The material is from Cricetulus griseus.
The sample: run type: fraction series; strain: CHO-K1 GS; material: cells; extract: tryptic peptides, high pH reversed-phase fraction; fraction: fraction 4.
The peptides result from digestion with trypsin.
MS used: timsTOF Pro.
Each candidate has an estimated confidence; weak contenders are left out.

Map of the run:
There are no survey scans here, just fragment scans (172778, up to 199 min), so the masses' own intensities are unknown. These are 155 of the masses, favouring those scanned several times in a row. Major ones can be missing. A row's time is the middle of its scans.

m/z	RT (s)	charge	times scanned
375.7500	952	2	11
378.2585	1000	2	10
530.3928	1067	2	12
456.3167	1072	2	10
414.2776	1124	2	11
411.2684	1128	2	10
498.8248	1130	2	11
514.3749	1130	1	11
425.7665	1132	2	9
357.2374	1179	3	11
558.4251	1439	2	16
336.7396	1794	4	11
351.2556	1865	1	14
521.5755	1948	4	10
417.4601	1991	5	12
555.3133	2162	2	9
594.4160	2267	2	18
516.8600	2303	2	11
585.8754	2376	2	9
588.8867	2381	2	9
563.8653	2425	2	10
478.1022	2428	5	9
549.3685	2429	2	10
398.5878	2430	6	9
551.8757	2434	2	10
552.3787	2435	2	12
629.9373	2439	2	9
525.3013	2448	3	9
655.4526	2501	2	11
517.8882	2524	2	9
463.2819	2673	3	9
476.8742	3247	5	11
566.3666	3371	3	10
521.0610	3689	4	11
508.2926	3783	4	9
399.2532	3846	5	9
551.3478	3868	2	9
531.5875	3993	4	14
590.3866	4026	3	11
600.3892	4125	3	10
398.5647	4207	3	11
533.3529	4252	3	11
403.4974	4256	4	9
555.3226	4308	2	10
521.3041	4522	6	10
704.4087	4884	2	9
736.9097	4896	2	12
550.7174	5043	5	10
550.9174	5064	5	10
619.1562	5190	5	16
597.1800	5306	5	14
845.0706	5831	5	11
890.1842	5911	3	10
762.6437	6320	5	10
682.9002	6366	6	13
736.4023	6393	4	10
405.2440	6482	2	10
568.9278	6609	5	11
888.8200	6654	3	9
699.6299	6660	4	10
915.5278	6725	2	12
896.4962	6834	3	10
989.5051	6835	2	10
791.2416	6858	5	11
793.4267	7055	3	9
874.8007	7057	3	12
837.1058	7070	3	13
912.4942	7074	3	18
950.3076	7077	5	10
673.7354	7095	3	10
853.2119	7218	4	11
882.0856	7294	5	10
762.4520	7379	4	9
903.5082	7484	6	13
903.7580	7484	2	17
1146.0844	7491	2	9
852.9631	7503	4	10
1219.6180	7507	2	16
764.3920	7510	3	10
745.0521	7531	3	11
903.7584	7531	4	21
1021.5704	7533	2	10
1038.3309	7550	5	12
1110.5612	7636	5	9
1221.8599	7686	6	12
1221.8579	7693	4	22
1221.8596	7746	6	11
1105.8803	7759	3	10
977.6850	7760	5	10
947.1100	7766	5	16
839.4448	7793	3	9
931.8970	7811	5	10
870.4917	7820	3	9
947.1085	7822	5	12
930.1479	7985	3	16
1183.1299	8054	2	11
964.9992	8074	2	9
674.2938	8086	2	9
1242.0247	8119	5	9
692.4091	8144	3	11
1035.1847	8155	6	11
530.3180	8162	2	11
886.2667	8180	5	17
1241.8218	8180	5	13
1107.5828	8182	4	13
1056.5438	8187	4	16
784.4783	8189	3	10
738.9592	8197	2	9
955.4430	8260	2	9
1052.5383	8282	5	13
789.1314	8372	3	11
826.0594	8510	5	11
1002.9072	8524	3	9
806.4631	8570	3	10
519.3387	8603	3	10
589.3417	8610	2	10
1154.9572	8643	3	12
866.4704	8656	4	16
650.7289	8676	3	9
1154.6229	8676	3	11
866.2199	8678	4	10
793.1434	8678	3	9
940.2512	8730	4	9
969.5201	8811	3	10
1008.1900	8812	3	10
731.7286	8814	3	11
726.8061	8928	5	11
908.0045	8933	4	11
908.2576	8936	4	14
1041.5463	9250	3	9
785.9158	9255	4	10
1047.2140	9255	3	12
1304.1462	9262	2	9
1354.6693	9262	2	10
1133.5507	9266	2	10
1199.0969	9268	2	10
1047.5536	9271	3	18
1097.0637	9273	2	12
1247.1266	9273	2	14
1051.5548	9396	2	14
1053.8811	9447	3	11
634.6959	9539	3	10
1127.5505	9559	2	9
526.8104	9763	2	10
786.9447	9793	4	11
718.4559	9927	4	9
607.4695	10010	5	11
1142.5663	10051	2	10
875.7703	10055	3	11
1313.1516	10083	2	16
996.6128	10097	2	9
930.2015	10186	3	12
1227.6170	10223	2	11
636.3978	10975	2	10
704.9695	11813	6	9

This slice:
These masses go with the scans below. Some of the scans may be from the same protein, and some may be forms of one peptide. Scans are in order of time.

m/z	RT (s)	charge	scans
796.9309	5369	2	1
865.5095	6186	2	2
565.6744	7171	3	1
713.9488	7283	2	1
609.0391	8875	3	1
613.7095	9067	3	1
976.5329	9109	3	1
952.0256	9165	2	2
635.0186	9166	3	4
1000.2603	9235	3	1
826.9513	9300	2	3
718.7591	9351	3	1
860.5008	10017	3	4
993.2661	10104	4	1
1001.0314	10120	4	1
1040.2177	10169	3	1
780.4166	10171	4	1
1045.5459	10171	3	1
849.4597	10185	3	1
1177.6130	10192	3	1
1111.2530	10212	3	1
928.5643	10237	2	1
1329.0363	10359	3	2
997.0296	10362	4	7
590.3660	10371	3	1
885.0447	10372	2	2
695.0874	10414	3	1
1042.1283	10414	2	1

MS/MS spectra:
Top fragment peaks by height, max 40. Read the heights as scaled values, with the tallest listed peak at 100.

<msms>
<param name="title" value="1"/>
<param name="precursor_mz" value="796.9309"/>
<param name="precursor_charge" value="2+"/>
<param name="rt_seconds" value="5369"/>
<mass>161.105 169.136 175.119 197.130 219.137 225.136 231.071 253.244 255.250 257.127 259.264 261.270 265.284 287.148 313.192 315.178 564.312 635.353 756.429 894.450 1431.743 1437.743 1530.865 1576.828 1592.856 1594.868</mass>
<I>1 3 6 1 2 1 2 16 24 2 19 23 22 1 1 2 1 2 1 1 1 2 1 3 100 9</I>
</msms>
Matches:
1) (+304.21)-AGMAMAGQSPVLR (strong)
From: Polypyrimidine tract-binding protein 1 (LOC113838085, A0A8C2LBW3)
Marked peaks:
y1+ 175.119
b3+ 564.312
b4+ 635.353
y7+ 756.429
b7+ 894.450
precursor+ 1592.856

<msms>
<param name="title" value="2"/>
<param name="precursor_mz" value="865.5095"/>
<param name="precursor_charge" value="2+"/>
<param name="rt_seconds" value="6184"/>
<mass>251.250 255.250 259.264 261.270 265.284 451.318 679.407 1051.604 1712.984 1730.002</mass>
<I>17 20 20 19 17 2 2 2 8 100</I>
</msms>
Matches:
1) (+304.21)-NLFSSNGGVVK(+304.21) (weak)
From: Polypyrimidine tract-binding protein 1 (LOC113838085, A0A8C2LBW3), if the peptide is right
Marked peaks:
y1+ 451.318
b3+ 679.407
y8+ 1051.604
precursor+ 1730.002

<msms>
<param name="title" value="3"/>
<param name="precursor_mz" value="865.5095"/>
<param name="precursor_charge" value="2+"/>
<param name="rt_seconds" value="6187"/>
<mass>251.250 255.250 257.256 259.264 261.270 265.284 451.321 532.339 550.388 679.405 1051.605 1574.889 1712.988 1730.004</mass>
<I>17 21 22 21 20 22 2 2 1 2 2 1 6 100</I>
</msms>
Matches:
1) (+304.21)-NLFSSNGGVVK(+304.21) (strong)
From: Polypyrimidine tract-binding protein 1 (LOC113838085, A0A8C2LBW3)
Marked peaks:
y1+ 451.321
b2+ 532.339
y2+ 550.388
b3+ 679.405
y8+ 1051.605
precursor+ 1730.004

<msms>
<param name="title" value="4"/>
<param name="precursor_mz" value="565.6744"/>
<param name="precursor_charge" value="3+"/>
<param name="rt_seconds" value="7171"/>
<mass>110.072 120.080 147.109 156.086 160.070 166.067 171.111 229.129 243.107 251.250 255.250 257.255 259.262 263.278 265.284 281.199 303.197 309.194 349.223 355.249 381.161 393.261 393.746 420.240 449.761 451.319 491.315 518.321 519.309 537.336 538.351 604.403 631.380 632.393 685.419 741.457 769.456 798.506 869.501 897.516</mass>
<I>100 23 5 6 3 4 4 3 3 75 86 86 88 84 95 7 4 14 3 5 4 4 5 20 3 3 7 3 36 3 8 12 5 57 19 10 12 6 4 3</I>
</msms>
Matches:
1) (+304.21)-DVLHQIFSK(+304.21) (very strong)
From: Polypyrimidine tract-binding protein 1 (LOC113838085, A0A8C2LBW3)
Marked peaks:
immonium H 110.072
immonium F 120.080
b1+ 420.240
y1+ 451.319
a2+ 491.315
b2+ 519.309
y2+ 538.351
a3+ 604.403
b3+ 632.393
y3+ 685.419
a4+ 741.457
b4+ 769.456
y4+ 798.506
b5+ 897.516

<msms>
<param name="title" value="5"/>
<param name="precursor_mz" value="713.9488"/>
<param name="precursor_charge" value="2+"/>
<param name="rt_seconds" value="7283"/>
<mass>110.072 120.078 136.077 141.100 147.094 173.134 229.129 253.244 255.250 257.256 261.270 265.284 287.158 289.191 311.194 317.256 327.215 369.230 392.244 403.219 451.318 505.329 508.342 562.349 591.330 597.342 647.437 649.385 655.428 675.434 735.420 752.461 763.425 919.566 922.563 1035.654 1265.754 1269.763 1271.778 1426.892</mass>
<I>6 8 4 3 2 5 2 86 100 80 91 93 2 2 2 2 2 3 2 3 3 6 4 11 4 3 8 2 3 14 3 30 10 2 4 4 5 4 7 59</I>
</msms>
Matches:
1) (+304.21)-SLGLPFGK(+304.21) (moderate)
From: Polypyrimidine tract-binding protein 1 (LOC113838085, A0A8C2LBW3), if the peptide is right
Marked peaks:
immonium F 120.078
b1+ 392.244
y1+ 451.318
b2+ 505.329
y2+ 508.342
b3+ 562.349
a4+ 647.437
b4+ 675.434
y4+ 752.461
b6+ 919.566
y6+ 922.563
y7+ 1035.654
precursor+ 1426.892

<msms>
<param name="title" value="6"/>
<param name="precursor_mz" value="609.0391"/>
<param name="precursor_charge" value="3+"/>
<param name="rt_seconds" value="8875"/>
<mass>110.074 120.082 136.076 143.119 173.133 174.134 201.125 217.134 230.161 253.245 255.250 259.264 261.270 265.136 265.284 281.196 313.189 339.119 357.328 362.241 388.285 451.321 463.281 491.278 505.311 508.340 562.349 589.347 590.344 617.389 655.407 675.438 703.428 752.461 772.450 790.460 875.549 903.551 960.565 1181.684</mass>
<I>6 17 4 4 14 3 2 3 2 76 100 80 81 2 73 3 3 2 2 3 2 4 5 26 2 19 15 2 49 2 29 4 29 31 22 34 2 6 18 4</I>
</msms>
Matches:
1) (+304.21)-GEVISLGLPFGK(+304.21) (very strong)
From: Polypyrimidine tract-binding protein 1 (LOC113838085, A0A8C2LBW3)
Marked peaks:
immonium F 120.082
y1+ 451.321
a2+ 463.281
b2+ 491.278
y2+ 508.340
a3+ 562.349
b3+ 590.344
y3+ 655.407
a4+ 675.438
b4+ 703.428
y4+ 752.461
b5-H2O+ 772.450
b5+ 790.460
a6+ 875.549
b6+ 903.551
b7+ 960.565

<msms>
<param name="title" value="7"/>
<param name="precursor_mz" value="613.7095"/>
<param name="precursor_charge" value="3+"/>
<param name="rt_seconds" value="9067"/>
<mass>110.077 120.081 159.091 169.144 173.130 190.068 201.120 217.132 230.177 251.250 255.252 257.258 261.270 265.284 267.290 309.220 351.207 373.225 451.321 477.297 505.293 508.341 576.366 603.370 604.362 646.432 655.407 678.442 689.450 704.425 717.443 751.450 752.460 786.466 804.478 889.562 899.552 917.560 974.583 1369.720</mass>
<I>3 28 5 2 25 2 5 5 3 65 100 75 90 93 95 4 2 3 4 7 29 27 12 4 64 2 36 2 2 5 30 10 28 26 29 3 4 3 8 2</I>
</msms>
Matches:
1) (+304.21)-AEVISLGLPFGK(+304.21) (very strong)
From: a variant or close relative of Polypyrimidine tract-binding protein 1 (LOC113838085, A0A8C2LBW3)
Marked peaks:
immonium F 120.081
y1+ 451.321
a2+ 477.297
b2+ 505.293
y2+ 508.341
a3+ 576.366
b3+ 604.362
y3+ 655.407
a4+ 689.450
b4+ 717.443
y4+ 752.460
b5-H2O+ 786.466
b5+ 804.478
a6+ 889.562
b6-H2O+ 899.552
b6+ 917.560
b7+ 974.583

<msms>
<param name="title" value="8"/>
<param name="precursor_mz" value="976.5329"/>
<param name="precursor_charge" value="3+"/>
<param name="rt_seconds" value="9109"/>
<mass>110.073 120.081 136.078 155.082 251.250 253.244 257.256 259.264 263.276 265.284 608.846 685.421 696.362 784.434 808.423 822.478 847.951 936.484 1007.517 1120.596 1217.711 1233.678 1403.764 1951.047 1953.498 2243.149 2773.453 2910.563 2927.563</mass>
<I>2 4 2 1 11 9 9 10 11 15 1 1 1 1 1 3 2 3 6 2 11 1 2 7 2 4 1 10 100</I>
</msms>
Matches:
1) (+304.21)-NNQFQALLQYADPLNAHYAK(+304.21) (strong)
From: a variant or close relative of Polypyrimidine tract-binding protein 1 (LOC113838085, A0A8C2LBW3)
Marked peaks:
immonium H 110.073
immonium F 120.081
immonium Y 136.078
y3+ 685.421
b4+ 808.423
y4+ 822.478
y12++ 847.951
b5+ 936.484
b6+ 1007.517
b7+ 1120.596
y8+ 1217.711
b8+ 1233.678
y10+ 1403.764
b17+ 2243.149
precursor+ 2927.563

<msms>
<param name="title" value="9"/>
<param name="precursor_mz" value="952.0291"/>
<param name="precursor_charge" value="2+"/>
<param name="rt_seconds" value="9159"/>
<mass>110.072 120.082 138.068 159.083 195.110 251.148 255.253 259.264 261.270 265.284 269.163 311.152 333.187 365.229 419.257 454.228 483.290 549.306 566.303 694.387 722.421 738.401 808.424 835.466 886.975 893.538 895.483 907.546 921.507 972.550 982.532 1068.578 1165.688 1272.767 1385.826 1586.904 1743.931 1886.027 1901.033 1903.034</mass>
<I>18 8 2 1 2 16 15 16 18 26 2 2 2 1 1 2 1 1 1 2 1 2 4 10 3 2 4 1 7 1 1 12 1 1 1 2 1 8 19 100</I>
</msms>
Matches:
1) (+304.21)-NFQNIFPPSATLHL (very strong)
From: Polypyrimidine tract-binding protein 1 (LOC113838085, A0A8C2LBW3)
Marked peaks:
immonium H 110.072
immonium F 120.082
y2-H2O+ 251.148
y2+ 269.163
b1+ 419.257
internal PPSAT 454.228
y4+ 483.290
b3+ 694.387
b4+ 808.424
y8+ 835.466
b5+ 921.507
y9+ 982.532
b6+ 1068.578
precursor+ 1903.034

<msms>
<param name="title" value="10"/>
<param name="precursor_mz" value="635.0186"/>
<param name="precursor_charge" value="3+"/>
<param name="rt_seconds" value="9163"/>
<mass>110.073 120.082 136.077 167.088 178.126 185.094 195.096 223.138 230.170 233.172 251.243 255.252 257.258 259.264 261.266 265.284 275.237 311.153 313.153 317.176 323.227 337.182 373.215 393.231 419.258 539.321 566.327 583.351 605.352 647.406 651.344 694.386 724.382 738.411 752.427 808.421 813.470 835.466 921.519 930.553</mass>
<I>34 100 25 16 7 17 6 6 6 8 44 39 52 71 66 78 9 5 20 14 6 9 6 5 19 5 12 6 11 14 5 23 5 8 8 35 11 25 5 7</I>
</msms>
The same neutral mass as scan 9, at another charge and at about the same time. Shared peaks include that scan's b1+, b3+, b4+, b5+ and y8+.
Matches:
1) (+304.21)-NFQNIFPPSATLHL (very strong)
From: Polypyrimidine tract-binding protein 1 (LOC113838085, A0A8C2LBW3)
Marked peaks:
immonium H 110.073
immonium F 120.082
b1+ 419.258
b2+ 566.327
b3+ 694.386
y7+ 738.411
b4+ 808.421
y8+ 835.466
b5+ 921.519

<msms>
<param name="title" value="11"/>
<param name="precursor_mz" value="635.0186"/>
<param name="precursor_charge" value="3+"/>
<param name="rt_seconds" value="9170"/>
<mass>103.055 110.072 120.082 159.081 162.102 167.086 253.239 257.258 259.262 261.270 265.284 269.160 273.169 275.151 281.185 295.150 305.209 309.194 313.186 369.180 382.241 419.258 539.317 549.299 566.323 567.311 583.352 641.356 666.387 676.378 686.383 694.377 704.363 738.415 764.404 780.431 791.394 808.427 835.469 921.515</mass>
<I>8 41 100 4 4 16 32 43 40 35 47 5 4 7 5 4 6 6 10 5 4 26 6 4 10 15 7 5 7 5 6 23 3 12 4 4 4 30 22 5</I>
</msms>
The same precursor as scan 10 and at about the same time. Shared peaks include scan 10's b1+, b2+, b3+, b4+, b5+, y7+ and y8+.
Matches:
1) (+304.21)-NFQNIFPPSATLHL (very strong)
From: Polypyrimidine tract-binding protein 1 (LOC113838085, A0A8C2LBW3)
Marked peaks:
immonium H 110.072
immonium F 120.082
y2+ 269.160
y3+ 382.241
b1+ 419.258
y10-H2O++ 539.317
b2-NH3+ 549.299
b2+ 566.323
internal PPSATL 567.311
y6+ 641.356
a3+ 666.387
b3-H2O+ 676.378
b3+ 694.377
y7+ 738.415
a4+ 780.431
b4-NH3+ 791.394
b4+ 808.427
y8+ 835.469
b5+ 921.515

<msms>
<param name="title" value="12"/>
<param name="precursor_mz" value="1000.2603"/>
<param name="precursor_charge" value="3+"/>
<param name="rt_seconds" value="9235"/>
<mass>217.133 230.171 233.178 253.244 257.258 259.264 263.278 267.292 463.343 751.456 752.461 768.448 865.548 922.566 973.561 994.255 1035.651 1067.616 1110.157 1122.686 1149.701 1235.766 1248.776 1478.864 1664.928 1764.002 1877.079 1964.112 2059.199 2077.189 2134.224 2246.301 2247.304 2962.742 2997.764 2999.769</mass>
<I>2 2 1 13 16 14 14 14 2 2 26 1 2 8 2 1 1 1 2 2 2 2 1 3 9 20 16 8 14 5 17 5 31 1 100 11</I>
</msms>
Relative to scan 6, the neutral mass is about 1173.66 Da heavier. Recurring here: scan 6's y4+. Moved by the same mass: scan 6's b2+ to 1664.928 (b10+ here), b3+ to 1764.002 (b11+ here), b4+ to 1877.079 (b12+ here), b5+ to 1964.112 (b13+ here), b6+ to 2077.189 (b14+ here).
Matches:
1) (+304.21)-K(+304.21)LPSDVTEGEVISLGLPFGK(+304.21) (very strong)
From: Polypyrimidine tract-binding protein 1 (LOC113838085, A0A8C2LBW3)
Marked peaks:
y4+ 752.461
b9++ 768.448
y5+ 865.548
y6+ 922.566
b13-H2O++ 973.561
precursor-H2O+++ 994.255
y7+ 1035.651
b15++ 1067.616
y8+ 1122.686
b5+ 1149.701
y9+ 1235.766
b6+ 1248.776
b8+ 1478.864
b10+ 1664.928
b11+ 1764.002
b12+ 1877.079
b13+ 1964.112
b14-H2O+ 2059.199
b14+ 2077.189
b15+ 2134.224
b16+ 2247.304

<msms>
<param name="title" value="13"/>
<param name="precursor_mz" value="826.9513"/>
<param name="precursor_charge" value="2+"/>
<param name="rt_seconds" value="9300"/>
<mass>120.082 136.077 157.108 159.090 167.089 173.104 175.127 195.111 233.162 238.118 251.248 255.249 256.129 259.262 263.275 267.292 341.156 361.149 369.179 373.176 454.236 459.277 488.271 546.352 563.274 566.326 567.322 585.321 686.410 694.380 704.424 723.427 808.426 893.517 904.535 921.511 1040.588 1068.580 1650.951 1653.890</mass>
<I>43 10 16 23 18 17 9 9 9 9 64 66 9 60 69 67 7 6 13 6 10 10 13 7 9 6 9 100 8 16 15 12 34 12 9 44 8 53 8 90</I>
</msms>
Compared with scan 10, the neutral mass is about 250.15 Da lighter. The peaks in common include scan 10's b2+, b3+, b4+ and b5+. Moved by the same mass: that scan's y7+ to 488.271 (y5+ here), y8+ to 585.321 (y6+ here).
Matches:
1) (+304.21)-NFQNIFPPSATL (very strong)
From: Polypyrimidine tract-binding protein 1 (LOC113838085, A0A8C2LBW3)
Marked peaks:
immonium F 120.082
internal PSA-H2O 238.118
internal PSA 256.129
y5+ 488.271
b2+ 566.326
y6+ 585.321
b3+ 694.380
b4+ 808.426
a5+ 893.517
b5+ 921.511
a6+ 1040.588
b6+ 1068.580

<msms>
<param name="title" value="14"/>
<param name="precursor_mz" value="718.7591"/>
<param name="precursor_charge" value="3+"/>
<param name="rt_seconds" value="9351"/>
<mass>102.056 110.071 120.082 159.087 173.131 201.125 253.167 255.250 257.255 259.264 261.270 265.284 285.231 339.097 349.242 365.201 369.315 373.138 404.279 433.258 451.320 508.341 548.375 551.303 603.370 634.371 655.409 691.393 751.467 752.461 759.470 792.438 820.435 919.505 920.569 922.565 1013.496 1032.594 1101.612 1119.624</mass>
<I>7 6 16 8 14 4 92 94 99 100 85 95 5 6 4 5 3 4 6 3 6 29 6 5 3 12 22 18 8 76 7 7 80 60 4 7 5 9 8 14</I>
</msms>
Relative to scan 6, this peptide measures about 329.16 Da heavier. Recurring here: that scan's y1+, y2+, y3+ and y4+. Moved by the same mass: that scan's b2+ to 820.435 (b5+ here), b3+ to 919.505 (b6+ here), b4+ to 1032.594 (b7+ here), b5+ to 1119.624 (b8+ here).
Matches:
1) (+304.21)-VTEGEVISLGLPFGK(+304.21) (very strong)
From: Polypyrimidine tract-binding protein 1 (LOC113838085, A0A8C2LBW3)
Marked peaks:
immonium E 102.056
immonium F 120.082
b1+ 404.279
y1+ 451.320
y2+ 508.341
b3+ 634.371
y3+ 655.409
b4+ 691.393
y4+ 752.461
a5+ 792.438
b5+ 820.435
b6+ 919.505
y6+ 922.565
b7+ 1032.594
b8-H2O+ 1101.612
b8+ 1119.624

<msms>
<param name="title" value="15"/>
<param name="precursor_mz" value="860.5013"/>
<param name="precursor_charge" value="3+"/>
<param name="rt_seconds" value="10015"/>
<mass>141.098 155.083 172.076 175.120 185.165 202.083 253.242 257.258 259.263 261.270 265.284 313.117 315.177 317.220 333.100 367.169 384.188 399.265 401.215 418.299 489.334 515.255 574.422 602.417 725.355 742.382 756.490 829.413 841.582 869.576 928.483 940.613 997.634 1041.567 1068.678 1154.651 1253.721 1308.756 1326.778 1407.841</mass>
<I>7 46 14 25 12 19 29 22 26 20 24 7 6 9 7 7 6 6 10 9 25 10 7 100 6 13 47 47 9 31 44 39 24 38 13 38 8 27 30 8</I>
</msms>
Matches:
1) (+304.21)-IAIPGLAGAGNSVLLVSNLNPER (very strong)
From: Polypyrimidine tract-binding protein 1 (LOC113838085, A0A8C2LBW3)
Marked peaks:
internal PG 155.083
y1+ 175.120
internal NS 202.083
y3-NH3+ 384.188
y3+ 401.215
b1+ 418.299
b2+ 489.334
y4+ 515.255
a3+ 574.422
b3+ 602.417
y6-NH3+ 725.355
y6+ 742.382
b5+ 756.490
y7+ 829.413
a6+ 841.582
b6+ 869.576
y8+ 928.483
b7+ 940.613
b8+ 997.634
y9+ 1041.567
b9+ 1068.678
y10+ 1154.651
y11+ 1253.721
b12-H2O+ 1308.756
b12+ 1326.778
b13-H2O+ 1407.841

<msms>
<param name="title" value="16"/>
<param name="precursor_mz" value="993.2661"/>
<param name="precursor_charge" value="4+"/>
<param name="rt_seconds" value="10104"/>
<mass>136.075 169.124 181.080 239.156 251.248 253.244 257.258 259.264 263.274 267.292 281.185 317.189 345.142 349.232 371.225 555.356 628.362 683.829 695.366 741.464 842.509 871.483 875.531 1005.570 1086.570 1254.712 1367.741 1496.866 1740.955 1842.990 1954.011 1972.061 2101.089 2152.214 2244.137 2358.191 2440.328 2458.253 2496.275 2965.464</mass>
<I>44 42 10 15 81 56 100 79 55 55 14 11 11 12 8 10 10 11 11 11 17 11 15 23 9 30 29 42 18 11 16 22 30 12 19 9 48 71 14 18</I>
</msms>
Matches:
1) (+304.21)-GK(+304.21)NQAFIEMNTEEAANTMVNYYTSVAPVLR (strong)
From: Polypyrimidine tract-binding protein 1 (LOC113838085, A0A8C2LBW3)
Marked peaks:
immonium Y 136.075
internal NTE 345.142
y5+ 555.356
y7+ 741.464
y8+ 842.509
b10++ 871.483
y9+ 1005.570
b14++ 1086.570
b8+ 1496.866
b11+ 1842.990
b12-H2O+ 1954.011
b12+ 1972.061
b13+ 2101.089
b17+ 2458.253
b21+ 2965.464

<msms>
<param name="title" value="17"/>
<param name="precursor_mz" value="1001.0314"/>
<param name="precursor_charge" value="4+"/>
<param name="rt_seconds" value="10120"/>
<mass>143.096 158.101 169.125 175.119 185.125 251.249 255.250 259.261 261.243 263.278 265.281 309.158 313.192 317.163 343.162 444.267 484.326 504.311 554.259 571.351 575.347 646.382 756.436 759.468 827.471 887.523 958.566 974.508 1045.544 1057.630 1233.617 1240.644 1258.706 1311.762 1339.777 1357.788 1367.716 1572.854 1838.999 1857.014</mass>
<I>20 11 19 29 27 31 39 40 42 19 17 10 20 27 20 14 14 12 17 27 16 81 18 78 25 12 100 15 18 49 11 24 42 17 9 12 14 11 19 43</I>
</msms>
Matches:
1) (+304.21)-AQAALQAVNSVQSGNLALAASAAAVDAGMAM(+15.99)AGQSPVLR (very strong)
From: Polypyrimidine tract-binding protein 1 (LOC113838085, A0A8C2LBW3)
Marked peaks:
y1+ 175.119
internal VDAG 343.162
y4+ 484.326
b2+ 504.311
y5+ 571.351
b3+ 575.347
b4+ 646.382
y7+ 756.436
b5+ 759.468
y8+ 827.471
b6+ 887.523
b7+ 958.566
y9+ 974.508
y10+ 1045.544
b8+ 1057.630
y12+ 1233.617
y13-CH4SO+ 1240.644
b10+ 1258.706
b11-H2O+ 1339.777
b11+ 1357.788
b13+ 1572.854
b16-H2O+ 1838.999
b16+ 1857.014

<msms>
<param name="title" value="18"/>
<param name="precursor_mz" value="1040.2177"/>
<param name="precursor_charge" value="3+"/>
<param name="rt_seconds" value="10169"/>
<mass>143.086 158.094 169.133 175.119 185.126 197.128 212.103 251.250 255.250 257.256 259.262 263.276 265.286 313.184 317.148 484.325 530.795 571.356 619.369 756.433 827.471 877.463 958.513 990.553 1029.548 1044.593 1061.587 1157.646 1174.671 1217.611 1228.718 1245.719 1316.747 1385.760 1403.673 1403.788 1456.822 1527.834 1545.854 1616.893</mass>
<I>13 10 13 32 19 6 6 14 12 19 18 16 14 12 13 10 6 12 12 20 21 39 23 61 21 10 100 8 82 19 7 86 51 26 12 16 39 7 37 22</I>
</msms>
Relative to scan 17, the neutral mass is about 882.47 Da lighter. Shared peaks include scan 17's y1+, y4+, y5+, y7+ and y8+.
Matches:
1) (+304.21)-SVQSGNLALAASAAAVDAGMAMAGQSPVLR (very strong)
From: Polypyrimidine tract-binding protein 1 (LOC113838085, A0A8C2LBW3)
Marked peaks:
y1-NH3+ 158.094
internal PV-CO 169.133
y1+ 175.119
internal PV 197.128
internal AAAV 313.184
y4+ 484.325
y5+ 571.356
b3+ 619.369
y7+ 756.433
y8+ 827.471
b6+ 877.463
y9+ 958.513
b7+ 990.553
y10+ 1029.548
b8+ 1061.587
b9-NH3+ 1157.646
b9+ 1174.671
y12+ 1217.611
b10+ 1245.719
b11+ 1316.747
b12-H2O+ 1385.760
y14+ 1403.673
b12+ 1403.788
b13-H2O+ 1456.822
b14-H2O+ 1527.834
b14+ 1545.854
b15+ 1616.893

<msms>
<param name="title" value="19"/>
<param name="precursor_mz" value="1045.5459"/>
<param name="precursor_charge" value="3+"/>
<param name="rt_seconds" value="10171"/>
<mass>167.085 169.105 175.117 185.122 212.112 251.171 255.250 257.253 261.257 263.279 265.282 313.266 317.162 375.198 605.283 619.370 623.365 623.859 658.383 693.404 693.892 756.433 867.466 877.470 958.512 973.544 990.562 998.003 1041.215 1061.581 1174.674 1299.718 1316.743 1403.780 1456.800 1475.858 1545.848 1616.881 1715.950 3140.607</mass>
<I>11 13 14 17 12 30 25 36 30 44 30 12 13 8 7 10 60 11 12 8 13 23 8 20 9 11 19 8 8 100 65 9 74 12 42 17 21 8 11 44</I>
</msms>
Compared with scan 18, the neutral mass is about 15.98 Da heavier. The peaks in common include scan 18's b9+, b11+, b12+, b14+, b15+, y1+, y7+ and y9+.
Matches:
1) (+304.21)-SVQSGNLALAASAAAVDAGM(+15.99)AMAGQSPVLR (strong)
From: Polypyrimidine tract-binding protein 1 (LOC113838085, A0A8C2LBW3)
Marked peaks:
y1+ 175.117
b3+ 619.370
y7+ 756.433
b6+ 877.470
y9+ 958.512
b7+ 990.562
b8+ 1061.581
b9+ 1174.674
b11-NH3+ 1299.718
b11+ 1316.743
b12+ 1403.780
b13-H2O+ 1456.800
b14+ 1545.848
b15+ 1616.881
b16+ 1715.950

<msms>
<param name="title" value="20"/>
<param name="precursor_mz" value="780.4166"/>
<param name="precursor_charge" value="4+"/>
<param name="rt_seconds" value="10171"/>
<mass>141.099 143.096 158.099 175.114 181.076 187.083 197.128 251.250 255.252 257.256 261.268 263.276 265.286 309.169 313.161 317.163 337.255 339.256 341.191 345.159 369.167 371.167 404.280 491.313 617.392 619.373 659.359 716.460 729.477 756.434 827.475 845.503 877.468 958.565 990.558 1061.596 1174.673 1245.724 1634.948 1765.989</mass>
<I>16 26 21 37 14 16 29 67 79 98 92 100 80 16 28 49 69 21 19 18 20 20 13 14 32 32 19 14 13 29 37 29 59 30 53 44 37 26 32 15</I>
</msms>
Same neutral mass as scan 18, in a different charge state and at about the same time. Shared peaks include scan 18's b3+, b6+, b7+, b8+, b9+, b10+, y7+ and y8+.
Matches:
1) (+304.21)-SVQSGNLALAASAAAVDAGMAMAGQSPVLR (strong)
From: Polypyrimidine tract-binding protein 1 (LOC113838085, A0A8C2LBW3)
Marked peaks:
b2+ 491.313
b3+ 619.373
y7+ 756.434
y8+ 827.475
b6+ 877.468
b7+ 990.558
b8+ 1061.596
b9+ 1174.673
b10+ 1245.724

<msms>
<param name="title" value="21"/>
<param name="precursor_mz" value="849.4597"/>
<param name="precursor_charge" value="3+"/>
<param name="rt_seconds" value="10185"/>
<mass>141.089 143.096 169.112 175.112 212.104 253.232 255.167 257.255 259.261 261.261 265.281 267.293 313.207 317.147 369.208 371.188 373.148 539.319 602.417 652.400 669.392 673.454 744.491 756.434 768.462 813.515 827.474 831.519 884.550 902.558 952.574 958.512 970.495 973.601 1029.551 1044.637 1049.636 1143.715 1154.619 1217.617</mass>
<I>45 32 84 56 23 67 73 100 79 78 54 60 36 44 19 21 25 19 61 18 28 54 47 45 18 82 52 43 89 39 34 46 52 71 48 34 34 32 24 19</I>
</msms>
Against scan 18, this peptide measures about 572.27 Da lighter. Shared peaks include that scan's y7+, y8+, y9+, y10+ and y12+. Moved by the same mass: that scan's b10+ to 673.454 (b4+ here), b12+ to 831.519 (b6+ here), b14+ to 973.601 (b8+ here), b15+ to 1044.637 (b9+ here).
Matches:
1) (+304.21)-LALAASAAAVDAGMAMAGQSPVLR (very strong)
From: Polypyrimidine tract-binding protein 1 (LOC113838085, A0A8C2LBW3)
Marked peaks:
b3+ 602.417
b4+ 673.454
b5+ 744.491
y7+ 756.434
b6-H2O+ 813.515
y8+ 827.474
b6+ 831.519
b7-H2O+ 884.550
b7+ 902.558
y9+ 958.512
b8+ 973.601
y10+ 1029.551
b9+ 1044.637
b10+ 1143.715
y12+ 1217.617

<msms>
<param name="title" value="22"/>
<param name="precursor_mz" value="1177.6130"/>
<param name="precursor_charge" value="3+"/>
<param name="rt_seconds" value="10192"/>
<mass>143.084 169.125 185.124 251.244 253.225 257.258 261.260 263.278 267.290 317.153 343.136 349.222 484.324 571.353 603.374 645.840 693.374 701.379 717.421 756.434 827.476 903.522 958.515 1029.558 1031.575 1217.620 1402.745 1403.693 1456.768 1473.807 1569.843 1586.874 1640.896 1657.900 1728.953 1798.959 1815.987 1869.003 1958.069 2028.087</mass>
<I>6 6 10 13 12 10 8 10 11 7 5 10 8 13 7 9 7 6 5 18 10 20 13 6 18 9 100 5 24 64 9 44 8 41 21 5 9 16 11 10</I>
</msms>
Against scan 20, the neutral mass is about 412.18 Da heavier. Recurring here: that scan's y7+ and y8+. Shifted by that mass: scan 20's b3+ to 1031.575 (b7+ here), b7+ to 1402.745 (b11+ here), b8+ to 1473.807 (b12+ here), b9+ to 1586.874 (b13+ here), b10+ to 1657.900 (b14+ here).
Matches:
1) (+304.21)-QAVNSVQSGNLALAASAAAVDAGMAMAGQSPVLR (very strong)
From: Polypyrimidine tract-binding protein 1 (LOC113838085, A0A8C2LBW3)
Marked peaks:
y4+ 484.324
y5+ 571.353
b3+ 603.374
b4+ 717.421
y7+ 756.434
y8+ 827.476
b6+ 903.522
y9+ 958.515
y10+ 1029.558
b7+ 1031.575
y12+ 1217.620
b11+ 1402.745
y14+ 1403.693
b12-NH3+ 1456.768
b12+ 1473.807
b13-NH3+ 1569.843
b13+ 1586.874
b14-NH3+ 1640.896
b14+ 1657.900
b15+ 1728.953
b16-NH3+ 1798.959
b16+ 1815.987
b17-H2O+ 1869.003
b18+ 1958.069

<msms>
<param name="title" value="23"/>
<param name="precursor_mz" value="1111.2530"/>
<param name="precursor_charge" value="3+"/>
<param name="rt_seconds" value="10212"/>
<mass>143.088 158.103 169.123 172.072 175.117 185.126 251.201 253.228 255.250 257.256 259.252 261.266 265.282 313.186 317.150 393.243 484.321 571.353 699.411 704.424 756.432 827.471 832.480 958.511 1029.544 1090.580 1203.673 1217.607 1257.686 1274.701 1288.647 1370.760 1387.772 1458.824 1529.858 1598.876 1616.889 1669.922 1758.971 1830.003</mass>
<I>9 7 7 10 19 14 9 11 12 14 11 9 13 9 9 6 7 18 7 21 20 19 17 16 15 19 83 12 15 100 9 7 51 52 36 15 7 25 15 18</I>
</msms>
Relative to scan 22, the neutral mass is about 199.08 Da lighter. Shared peaks include scan 22's y4+, y5+, y7+, y8+, y9+, y10+ and y12+. Moved by the same mass: scan 22's b7+ to 832.480 (b5+ here), b11+ to 1203.673 (b9+ here), b12+ to 1274.701 (b10+ here), b13+ to 1387.772 (b11+ here), b14+ to 1458.824 (b12+ here).
Matches:
1) (+304.21)-VNSVQSGNLALAASAAAVDAGMAMAGQSPVLR (very strong)
From: Polypyrimidine tract-binding protein 1 (LOC113838085, A0A8C2LBW3)
Marked peaks:
internal GN 172.072
y1+ 175.117
internal LA 185.126
internal AAAV 313.186
y4+ 484.321
y5+ 571.353
y6+ 699.411
b4+ 704.424
y7+ 756.432
y8+ 827.471
b5+ 832.480
y9+ 958.511
y10+ 1029.544
b8+ 1090.580
b9+ 1203.673
y12+ 1217.607
b10-NH3+ 1257.686
b10+ 1274.701
y13+ 1288.647
b11-NH3+ 1370.760
b11+ 1387.772
b12+ 1458.824
b13+ 1529.858
b14-H2O+ 1598.876
b14+ 1616.889
b15-H2O+ 1669.922
b16+ 1758.971
b17+ 1830.003

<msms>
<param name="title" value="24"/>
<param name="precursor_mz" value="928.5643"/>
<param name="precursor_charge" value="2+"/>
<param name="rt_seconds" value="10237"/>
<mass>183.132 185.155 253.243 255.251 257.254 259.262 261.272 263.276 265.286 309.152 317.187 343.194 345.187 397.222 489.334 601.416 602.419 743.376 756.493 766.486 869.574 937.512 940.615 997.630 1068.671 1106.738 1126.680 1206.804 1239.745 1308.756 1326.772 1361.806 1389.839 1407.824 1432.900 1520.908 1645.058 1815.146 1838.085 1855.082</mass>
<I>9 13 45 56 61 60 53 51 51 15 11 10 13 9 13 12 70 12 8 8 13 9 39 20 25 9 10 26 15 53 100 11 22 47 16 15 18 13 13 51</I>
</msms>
Compared with scan 15, the neutral mass is about 723.37 Da lighter. Shared peaks include that scan's b2+, b3+, b5+, b6+, b7+, b8+, b9+ and b12+.
Matches:
1) (+304.21)-IAIPGLAGAGNSVLLVS (very strong)
From: Polypyrimidine tract-binding protein 1 (LOC113838085, A0A8C2LBW3)
Marked peaks:
b2+ 489.334
b3+ 602.419
b5+ 756.493
b6+ 869.574
b7+ 940.615
b8+ 997.630
b9+ 1068.671
b11+ 1239.745
b12-H2O+ 1308.756
b12+ 1326.772
b13-H2O+ 1407.824
b14-H2O+ 1520.908

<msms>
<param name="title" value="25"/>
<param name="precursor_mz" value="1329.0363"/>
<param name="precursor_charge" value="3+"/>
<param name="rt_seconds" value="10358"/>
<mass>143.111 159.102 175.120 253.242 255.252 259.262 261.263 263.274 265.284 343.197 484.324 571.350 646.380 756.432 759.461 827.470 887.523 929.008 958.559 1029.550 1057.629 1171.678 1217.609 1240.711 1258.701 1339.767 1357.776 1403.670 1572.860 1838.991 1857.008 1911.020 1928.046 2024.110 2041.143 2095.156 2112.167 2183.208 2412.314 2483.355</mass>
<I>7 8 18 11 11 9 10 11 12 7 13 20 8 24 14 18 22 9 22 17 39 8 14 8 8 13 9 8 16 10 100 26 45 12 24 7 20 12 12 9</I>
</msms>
Relative to scan 17, the neutral mass is about 16.01 Da lighter. Recurring here: scan 17's b11+, b13+, b16+, y1+, y4+, y5+, y7+ and y8+. Moved by the same mass: that scan's y10+ to 1029.550, y12+ to 1217.609.
Matches:
1) (+304.21)-AQAALQAVNSVQSGNLALAASAAAVDAGMAMAGQSPVLR (very strong)
From: Polypyrimidine tract-binding protein 1 (LOC113838085, A0A8C2LBW3)
Marked peaks:
y1+ 175.120
internal LAAS 343.197
y4+ 484.324
y5+ 571.350
b4+ 646.380
y7+ 756.432
b5+ 759.461
y8+ 827.470
b6+ 887.523
b7+ 958.559
y10+ 1029.550
b8+ 1057.629
b9+ 1171.678
y12+ 1217.609
b10+ 1258.701
b11-H2O+ 1339.767
b11+ 1357.776
y14+ 1403.670
b13+ 1572.860
b16-H2O+ 1838.991
b16+ 1857.008
b17-NH3+ 1911.020
b17+ 1928.046
b18-NH3+ 2024.110
b18+ 2041.143
b19-NH3+ 2095.156
b19+ 2112.167
b20+ 2183.208
b23+ 2412.314
b24+ 2483.355

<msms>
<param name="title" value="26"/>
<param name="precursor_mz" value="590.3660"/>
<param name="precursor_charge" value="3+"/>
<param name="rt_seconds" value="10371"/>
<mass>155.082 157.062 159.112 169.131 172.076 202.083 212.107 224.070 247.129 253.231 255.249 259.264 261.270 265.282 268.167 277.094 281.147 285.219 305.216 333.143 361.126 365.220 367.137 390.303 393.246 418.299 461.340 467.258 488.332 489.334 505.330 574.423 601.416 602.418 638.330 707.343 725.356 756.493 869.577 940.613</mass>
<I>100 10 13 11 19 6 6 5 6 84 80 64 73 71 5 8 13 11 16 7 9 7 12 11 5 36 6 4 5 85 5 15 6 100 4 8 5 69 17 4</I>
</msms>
Relative to scan 24, this peptide measures about 87.04 Da lighter. The peaks in common include scan 24's b2+, b3+, b5+, b6+ and b7+.
Matches:
1) (+304.21)-IAIPGLAGAGNSVLLV (strong)
From: Polypyrimidine tract-binding protein 1 (LOC113838085, A0A8C2LBW3)
Marked peaks:
internal IPG 268.167
whole tag 305.216
a1+ 390.303
b1+ 418.299
a2+ 461.340
internal PGLAGA 467.258
b2+ 489.334
a3+ 574.423
b3+ 602.418
b5+ 756.493
b6+ 869.577
b7+ 940.613

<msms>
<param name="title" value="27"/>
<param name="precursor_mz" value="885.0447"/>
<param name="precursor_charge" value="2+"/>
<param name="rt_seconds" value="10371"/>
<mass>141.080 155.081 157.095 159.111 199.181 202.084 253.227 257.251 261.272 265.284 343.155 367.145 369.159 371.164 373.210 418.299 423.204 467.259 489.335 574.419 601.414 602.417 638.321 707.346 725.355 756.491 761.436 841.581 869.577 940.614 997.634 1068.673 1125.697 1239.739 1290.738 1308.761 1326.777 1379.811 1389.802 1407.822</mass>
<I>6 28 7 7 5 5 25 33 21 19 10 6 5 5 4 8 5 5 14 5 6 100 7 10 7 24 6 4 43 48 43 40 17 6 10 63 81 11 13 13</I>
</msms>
The same neutral mass as scan 26, in a different charge state and at about the same time. The peaks in common include scan 26's b1+, b2+, b3+, b5+, b6+ and b7+.
Matches:
1) (+304.21)-IAIPGLAGAGNSVLLV (very strong)
From: Polypyrimidine tract-binding protein 1 (LOC113838085, A0A8C2LBW3)
Marked peaks:
internal PG 155.081
internal NS 202.084
b1+ 418.299
internal PGLAGA 467.259
b2+ 489.335
a3+ 574.419
b3+ 602.417
b5+ 756.491
a6+ 841.581
b6+ 869.577
b7+ 940.614
b8+ 997.634
b9+ 1068.673
b10+ 1125.697
b11+ 1239.739
b12-H2O+ 1308.761
b12+ 1326.777
b13-H2O+ 1407.822

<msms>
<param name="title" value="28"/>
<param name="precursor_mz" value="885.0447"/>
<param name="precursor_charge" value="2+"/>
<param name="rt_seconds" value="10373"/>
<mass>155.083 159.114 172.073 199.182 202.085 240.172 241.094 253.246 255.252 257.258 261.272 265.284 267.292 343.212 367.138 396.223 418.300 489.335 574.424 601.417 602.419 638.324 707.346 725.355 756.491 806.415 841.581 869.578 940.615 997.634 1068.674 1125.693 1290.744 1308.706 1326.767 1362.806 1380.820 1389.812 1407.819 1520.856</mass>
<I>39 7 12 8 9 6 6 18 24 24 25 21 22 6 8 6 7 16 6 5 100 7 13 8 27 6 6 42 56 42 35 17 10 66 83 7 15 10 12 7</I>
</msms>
The same precursor as scan 27 and at about the same time. The peaks in common include scan 27's b3+, b5+, b6+, b7+, b8+, b9+, b10+ and b12+.
Matches:
1) (+304.21)-IAIPGLAGAGNSVLLV (very strong)
From: Polypyrimidine tract-binding protein 1 (LOC113838085, A0A8C2LBW3)
Marked peaks:
internal PG 155.083
internal GN 172.073
internal PGLAG 396.223
b1+ 418.300
b2+ 489.335
a3+ 574.424
b3+ 602.419
b5+ 756.491
a6+ 841.581
b6+ 869.578
b7+ 940.615
b8+ 997.634
b9+ 1068.674
b10+ 1125.693
b12+ 1326.767
b13-H2O+ 1407.819

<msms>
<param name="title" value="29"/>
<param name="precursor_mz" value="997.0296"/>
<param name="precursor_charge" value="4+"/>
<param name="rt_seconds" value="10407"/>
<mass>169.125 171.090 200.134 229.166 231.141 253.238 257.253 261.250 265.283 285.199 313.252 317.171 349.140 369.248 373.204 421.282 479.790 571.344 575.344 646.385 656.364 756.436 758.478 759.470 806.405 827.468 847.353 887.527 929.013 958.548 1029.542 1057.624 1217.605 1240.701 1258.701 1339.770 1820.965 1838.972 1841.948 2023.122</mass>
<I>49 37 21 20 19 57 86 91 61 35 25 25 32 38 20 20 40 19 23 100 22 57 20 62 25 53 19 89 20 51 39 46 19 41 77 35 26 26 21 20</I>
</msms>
Same neutral mass as scan 25, in a different charge state. The peaks in common include scan 25's b7+, b8+, b10+, y5+, y7+, y8+, y10+ and y12+.
Matches:
1) (+304.21)-AQAALQAVNSVQSGNLALAASAAAVDAGMAMAGQSPVLR (strong)
From: Polypyrimidine tract-binding protein 1 (LOC113838085, A0A8C2LBW3)
Marked peaks:
internal LALA 369.248
y5+ 571.344
b3+ 575.344
b4+ 646.385
y7+ 756.436
b5+ 759.470
y8+ 827.468
b6+ 887.527
b7+ 958.548
y10+ 1029.542
b8+ 1057.624
y12+ 1217.605
b10-H2O+ 1240.701
b10+ 1258.701
b11-H2O+ 1339.770
b16-H2O+ 1838.972
b18-H2O+ 2023.122

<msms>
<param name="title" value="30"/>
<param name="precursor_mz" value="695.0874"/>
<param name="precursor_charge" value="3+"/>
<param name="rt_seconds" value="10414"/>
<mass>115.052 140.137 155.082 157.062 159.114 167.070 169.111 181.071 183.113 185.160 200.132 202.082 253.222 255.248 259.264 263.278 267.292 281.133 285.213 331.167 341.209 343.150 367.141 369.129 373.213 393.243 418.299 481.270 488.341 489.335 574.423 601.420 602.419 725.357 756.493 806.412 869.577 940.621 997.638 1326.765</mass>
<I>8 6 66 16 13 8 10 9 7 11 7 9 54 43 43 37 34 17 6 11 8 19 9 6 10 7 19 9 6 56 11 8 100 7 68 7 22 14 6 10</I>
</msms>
Compared with scan 24, the neutral mass is about 227.13 Da heavier. Shared peaks include that scan's b2+, b3+, b5+, b6+, b7+, b8+ and b12+.
Matches:
1) (+304.21)-IAIPGLAGAGNSVLLVSNL (strong)
From: Polypyrimidine tract-binding protein 1 (LOC113838085, A0A8C2LBW3)
Marked peaks:
b1+ 418.299
b2+ 489.335
a3+ 574.423
b3+ 602.419
b5+ 756.493
b6+ 869.577
b7+ 940.621
b8+ 997.638
b12+ 1326.765

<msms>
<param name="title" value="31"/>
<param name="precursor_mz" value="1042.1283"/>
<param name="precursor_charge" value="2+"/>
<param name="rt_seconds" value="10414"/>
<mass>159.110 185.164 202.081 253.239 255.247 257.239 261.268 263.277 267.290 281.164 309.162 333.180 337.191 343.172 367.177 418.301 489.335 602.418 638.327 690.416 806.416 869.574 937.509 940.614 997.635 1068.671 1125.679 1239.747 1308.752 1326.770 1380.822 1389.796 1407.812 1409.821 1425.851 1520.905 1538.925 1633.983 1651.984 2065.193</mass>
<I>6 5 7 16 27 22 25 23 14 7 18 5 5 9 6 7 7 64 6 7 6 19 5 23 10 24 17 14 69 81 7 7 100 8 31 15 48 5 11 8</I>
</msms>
The same neutral mass as scan 30, in a different charge state and at about the same time. Recurring here: scan 30's b1+, b2+, b3+, b6+, b7+, b8+ and b12+.
Matches:
1) (+304.21)-IAIPGLAGAGNSVLLVSNL (very strong)
From: Polypyrimidine tract-binding protein 1 (LOC113838085, A0A8C2LBW3)
Marked peaks:
internal NS 202.081
y3+ 333.180
b1+ 418.301
b2+ 489.335
b3+ 602.418
b6+ 869.574
b7+ 940.614
b8+ 997.635
b9+ 1068.671
b10+ 1125.679
b11+ 1239.747
b12-H2O+ 1308.752
b12+ 1326.770
b13-H2O+ 1407.812
b13+ 1425.851
b14-H2O+ 1520.905
b14+ 1538.925
b15-H2O+ 1633.983
b15+ 1651.984

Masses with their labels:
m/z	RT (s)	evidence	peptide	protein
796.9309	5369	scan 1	(+304.21)-AGMAMAGQSPVLR	Polypyrimidine tract-binding protein 1 (A0A8C2LBW3)
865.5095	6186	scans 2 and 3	(+304.21)-NLFSSNGGVVK(+304.21)	Polypyrimidine tract-binding protein 1 (A0A8C2LBW3)
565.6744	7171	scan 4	(+304.21)-DVLHQIFSK(+304.21)	Polypyrimidine tract-binding protein 1 (A0A8C2LBW3)
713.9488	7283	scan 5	(+304.21)-SLGLPFGK(+304.21) (uncertain)	Polypyrimidine tract-binding protein 1 (A0A8C2LBW3), if the peptide is right
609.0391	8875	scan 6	(+304.21)-GEVISLGLPFGK(+304.21)	Polypyrimidine tract-binding protein 1 (A0A8C2LBW3)
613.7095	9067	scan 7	(+304.21)-AEVISLGLPFGK(+304.21)	a variant or close relative of Polypyrimidine tract-binding protein 1 (A0A8C2LBW3)
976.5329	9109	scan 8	(+304.21)-NNQFQALLQYADPLNAHYAK(+304.21)	a variant or close relative of Polypyrimidine tract-binding protein 1 (A0A8C2LBW3)
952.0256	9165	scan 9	(+304.21)-NFQNIFPPSATLHL	Polypyrimidine tract-binding protein 1 (A0A8C2LBW3)
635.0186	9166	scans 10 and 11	(+304.21)-NFQNIFPPSATLHL	Polypyrimidine tract-binding protein 1 (A0A8C2LBW3)
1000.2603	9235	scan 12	(+304.21)-K(+304.21)LPSDVTEGEVISLGLPFGK(+304.21)	Polypyrimidine tract-binding protein 1 (A0A8C2LBW3)
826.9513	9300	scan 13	(+304.21)-NFQNIFPPSATL	Polypyrimidine tract-binding protein 1 (A0A8C2LBW3)
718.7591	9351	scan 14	(+304.21)-VTEGEVISLGLPFGK(+304.21)	Polypyrimidine tract-binding protein 1 (A0A8C2LBW3)
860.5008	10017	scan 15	(+304.21)-IAIPGLAGAGNSVLLVSNLNPER	Polypyrimidine tract-binding protein 1 (A0A8C2LBW3)
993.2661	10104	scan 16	(+304.21)-GK(+304.21)NQAFIEMNTEEAANTMVNYYTSVAPVLR	Polypyrimidine tract-binding protein 1 (A0A8C2LBW3)
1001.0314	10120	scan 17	(+304.21)-AQAALQAVNSVQSGNLALAASAAAVDAGMAM(+15.99)AGQSPVLR	Polypyrimidine tract-binding protein 1 (A0A8C2LBW3)
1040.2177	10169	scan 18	(+304.21)-SVQSGNLALAASAAAVDAGMAMAGQSPVLR	Polypyrimidine tract-binding protein 1 (A0A8C2LBW3)
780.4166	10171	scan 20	(+304.21)-SVQSGNLALAASAAAVDAGMAMAGQSPVLR	Polypyrimidine tract-binding protein 1 (A0A8C2LBW3)
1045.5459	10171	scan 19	(+304.21)-SVQSGNLALAASAAAVDAGM(+15.99)AMAGQSPVLR	Polypyrimidine tract-binding protein 1 (A0A8C2LBW3)
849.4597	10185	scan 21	(+304.21)-LALAASAAAVDAGMAMAGQSPVLR	Polypyrimidine tract-binding protein 1 (A0A8C2LBW3)
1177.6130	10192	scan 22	(+304.21)-QAVNSVQSGNLALAASAAAVDAGMAMAGQSPVLR	Polypyrimidine tract-binding protein 1 (A0A8C2LBW3)
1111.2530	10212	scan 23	(+304.21)-VNSVQSGNLALAASAAAVDAGMAMAGQSPVLR	Polypyrimidine tract-binding protein 1 (A0A8C2LBW3)
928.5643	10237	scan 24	(+304.21)-IAIPGLAGAGNSVLLVS	Polypyrimidine tract-binding protein 1 (A0A8C2LBW3)
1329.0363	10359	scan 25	(+304.21)-AQAALQAVNSVQSGNLALAASAAAVDAGMAMAGQSPVLR	Polypyrimidine tract-binding protein 1 (A0A8C2LBW3)
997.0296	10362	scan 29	(+304.21)-AQAALQAVNSVQSGNLALAASAAAVDAGMAMAGQSPVLR	Polypyrimidine tract-binding protein 1 (A0A8C2LBW3)
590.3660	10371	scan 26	(+304.21)-IAIPGLAGAGNSVLLV	Polypyrimidine tract-binding protein 1 (A0A8C2LBW3)
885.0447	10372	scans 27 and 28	(+304.21)-IAIPGLAGAGNSVLLV	Polypyrimidine tract-binding protein 1 (A0A8C2LBW3)
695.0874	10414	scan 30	(+304.21)-IAIPGLAGAGNSVLLVSNL	Polypyrimidine tract-binding protein 1 (A0A8C2LBW3)
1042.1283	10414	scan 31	(+304.21)-IAIPGLAGAGNSVLLVSNL	Polypyrimidine tract-binding protein 1 (A0A8C2LBW3)

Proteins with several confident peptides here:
- Scans 1, 3, 4, 6, 7, 8, 9, 10, 11, 12, 13, 14, 15, 16, 17, 18, 19, 20, 21, 22, 23, 24, 25, 26, 27, 28, 29, 30 and 31: 20 peptides of Polypyrimidine tract-binding protein 1 (LOC113838085, A0A8C2LBW3) or of its close relatives. Scans 2 and 5 may belong here too.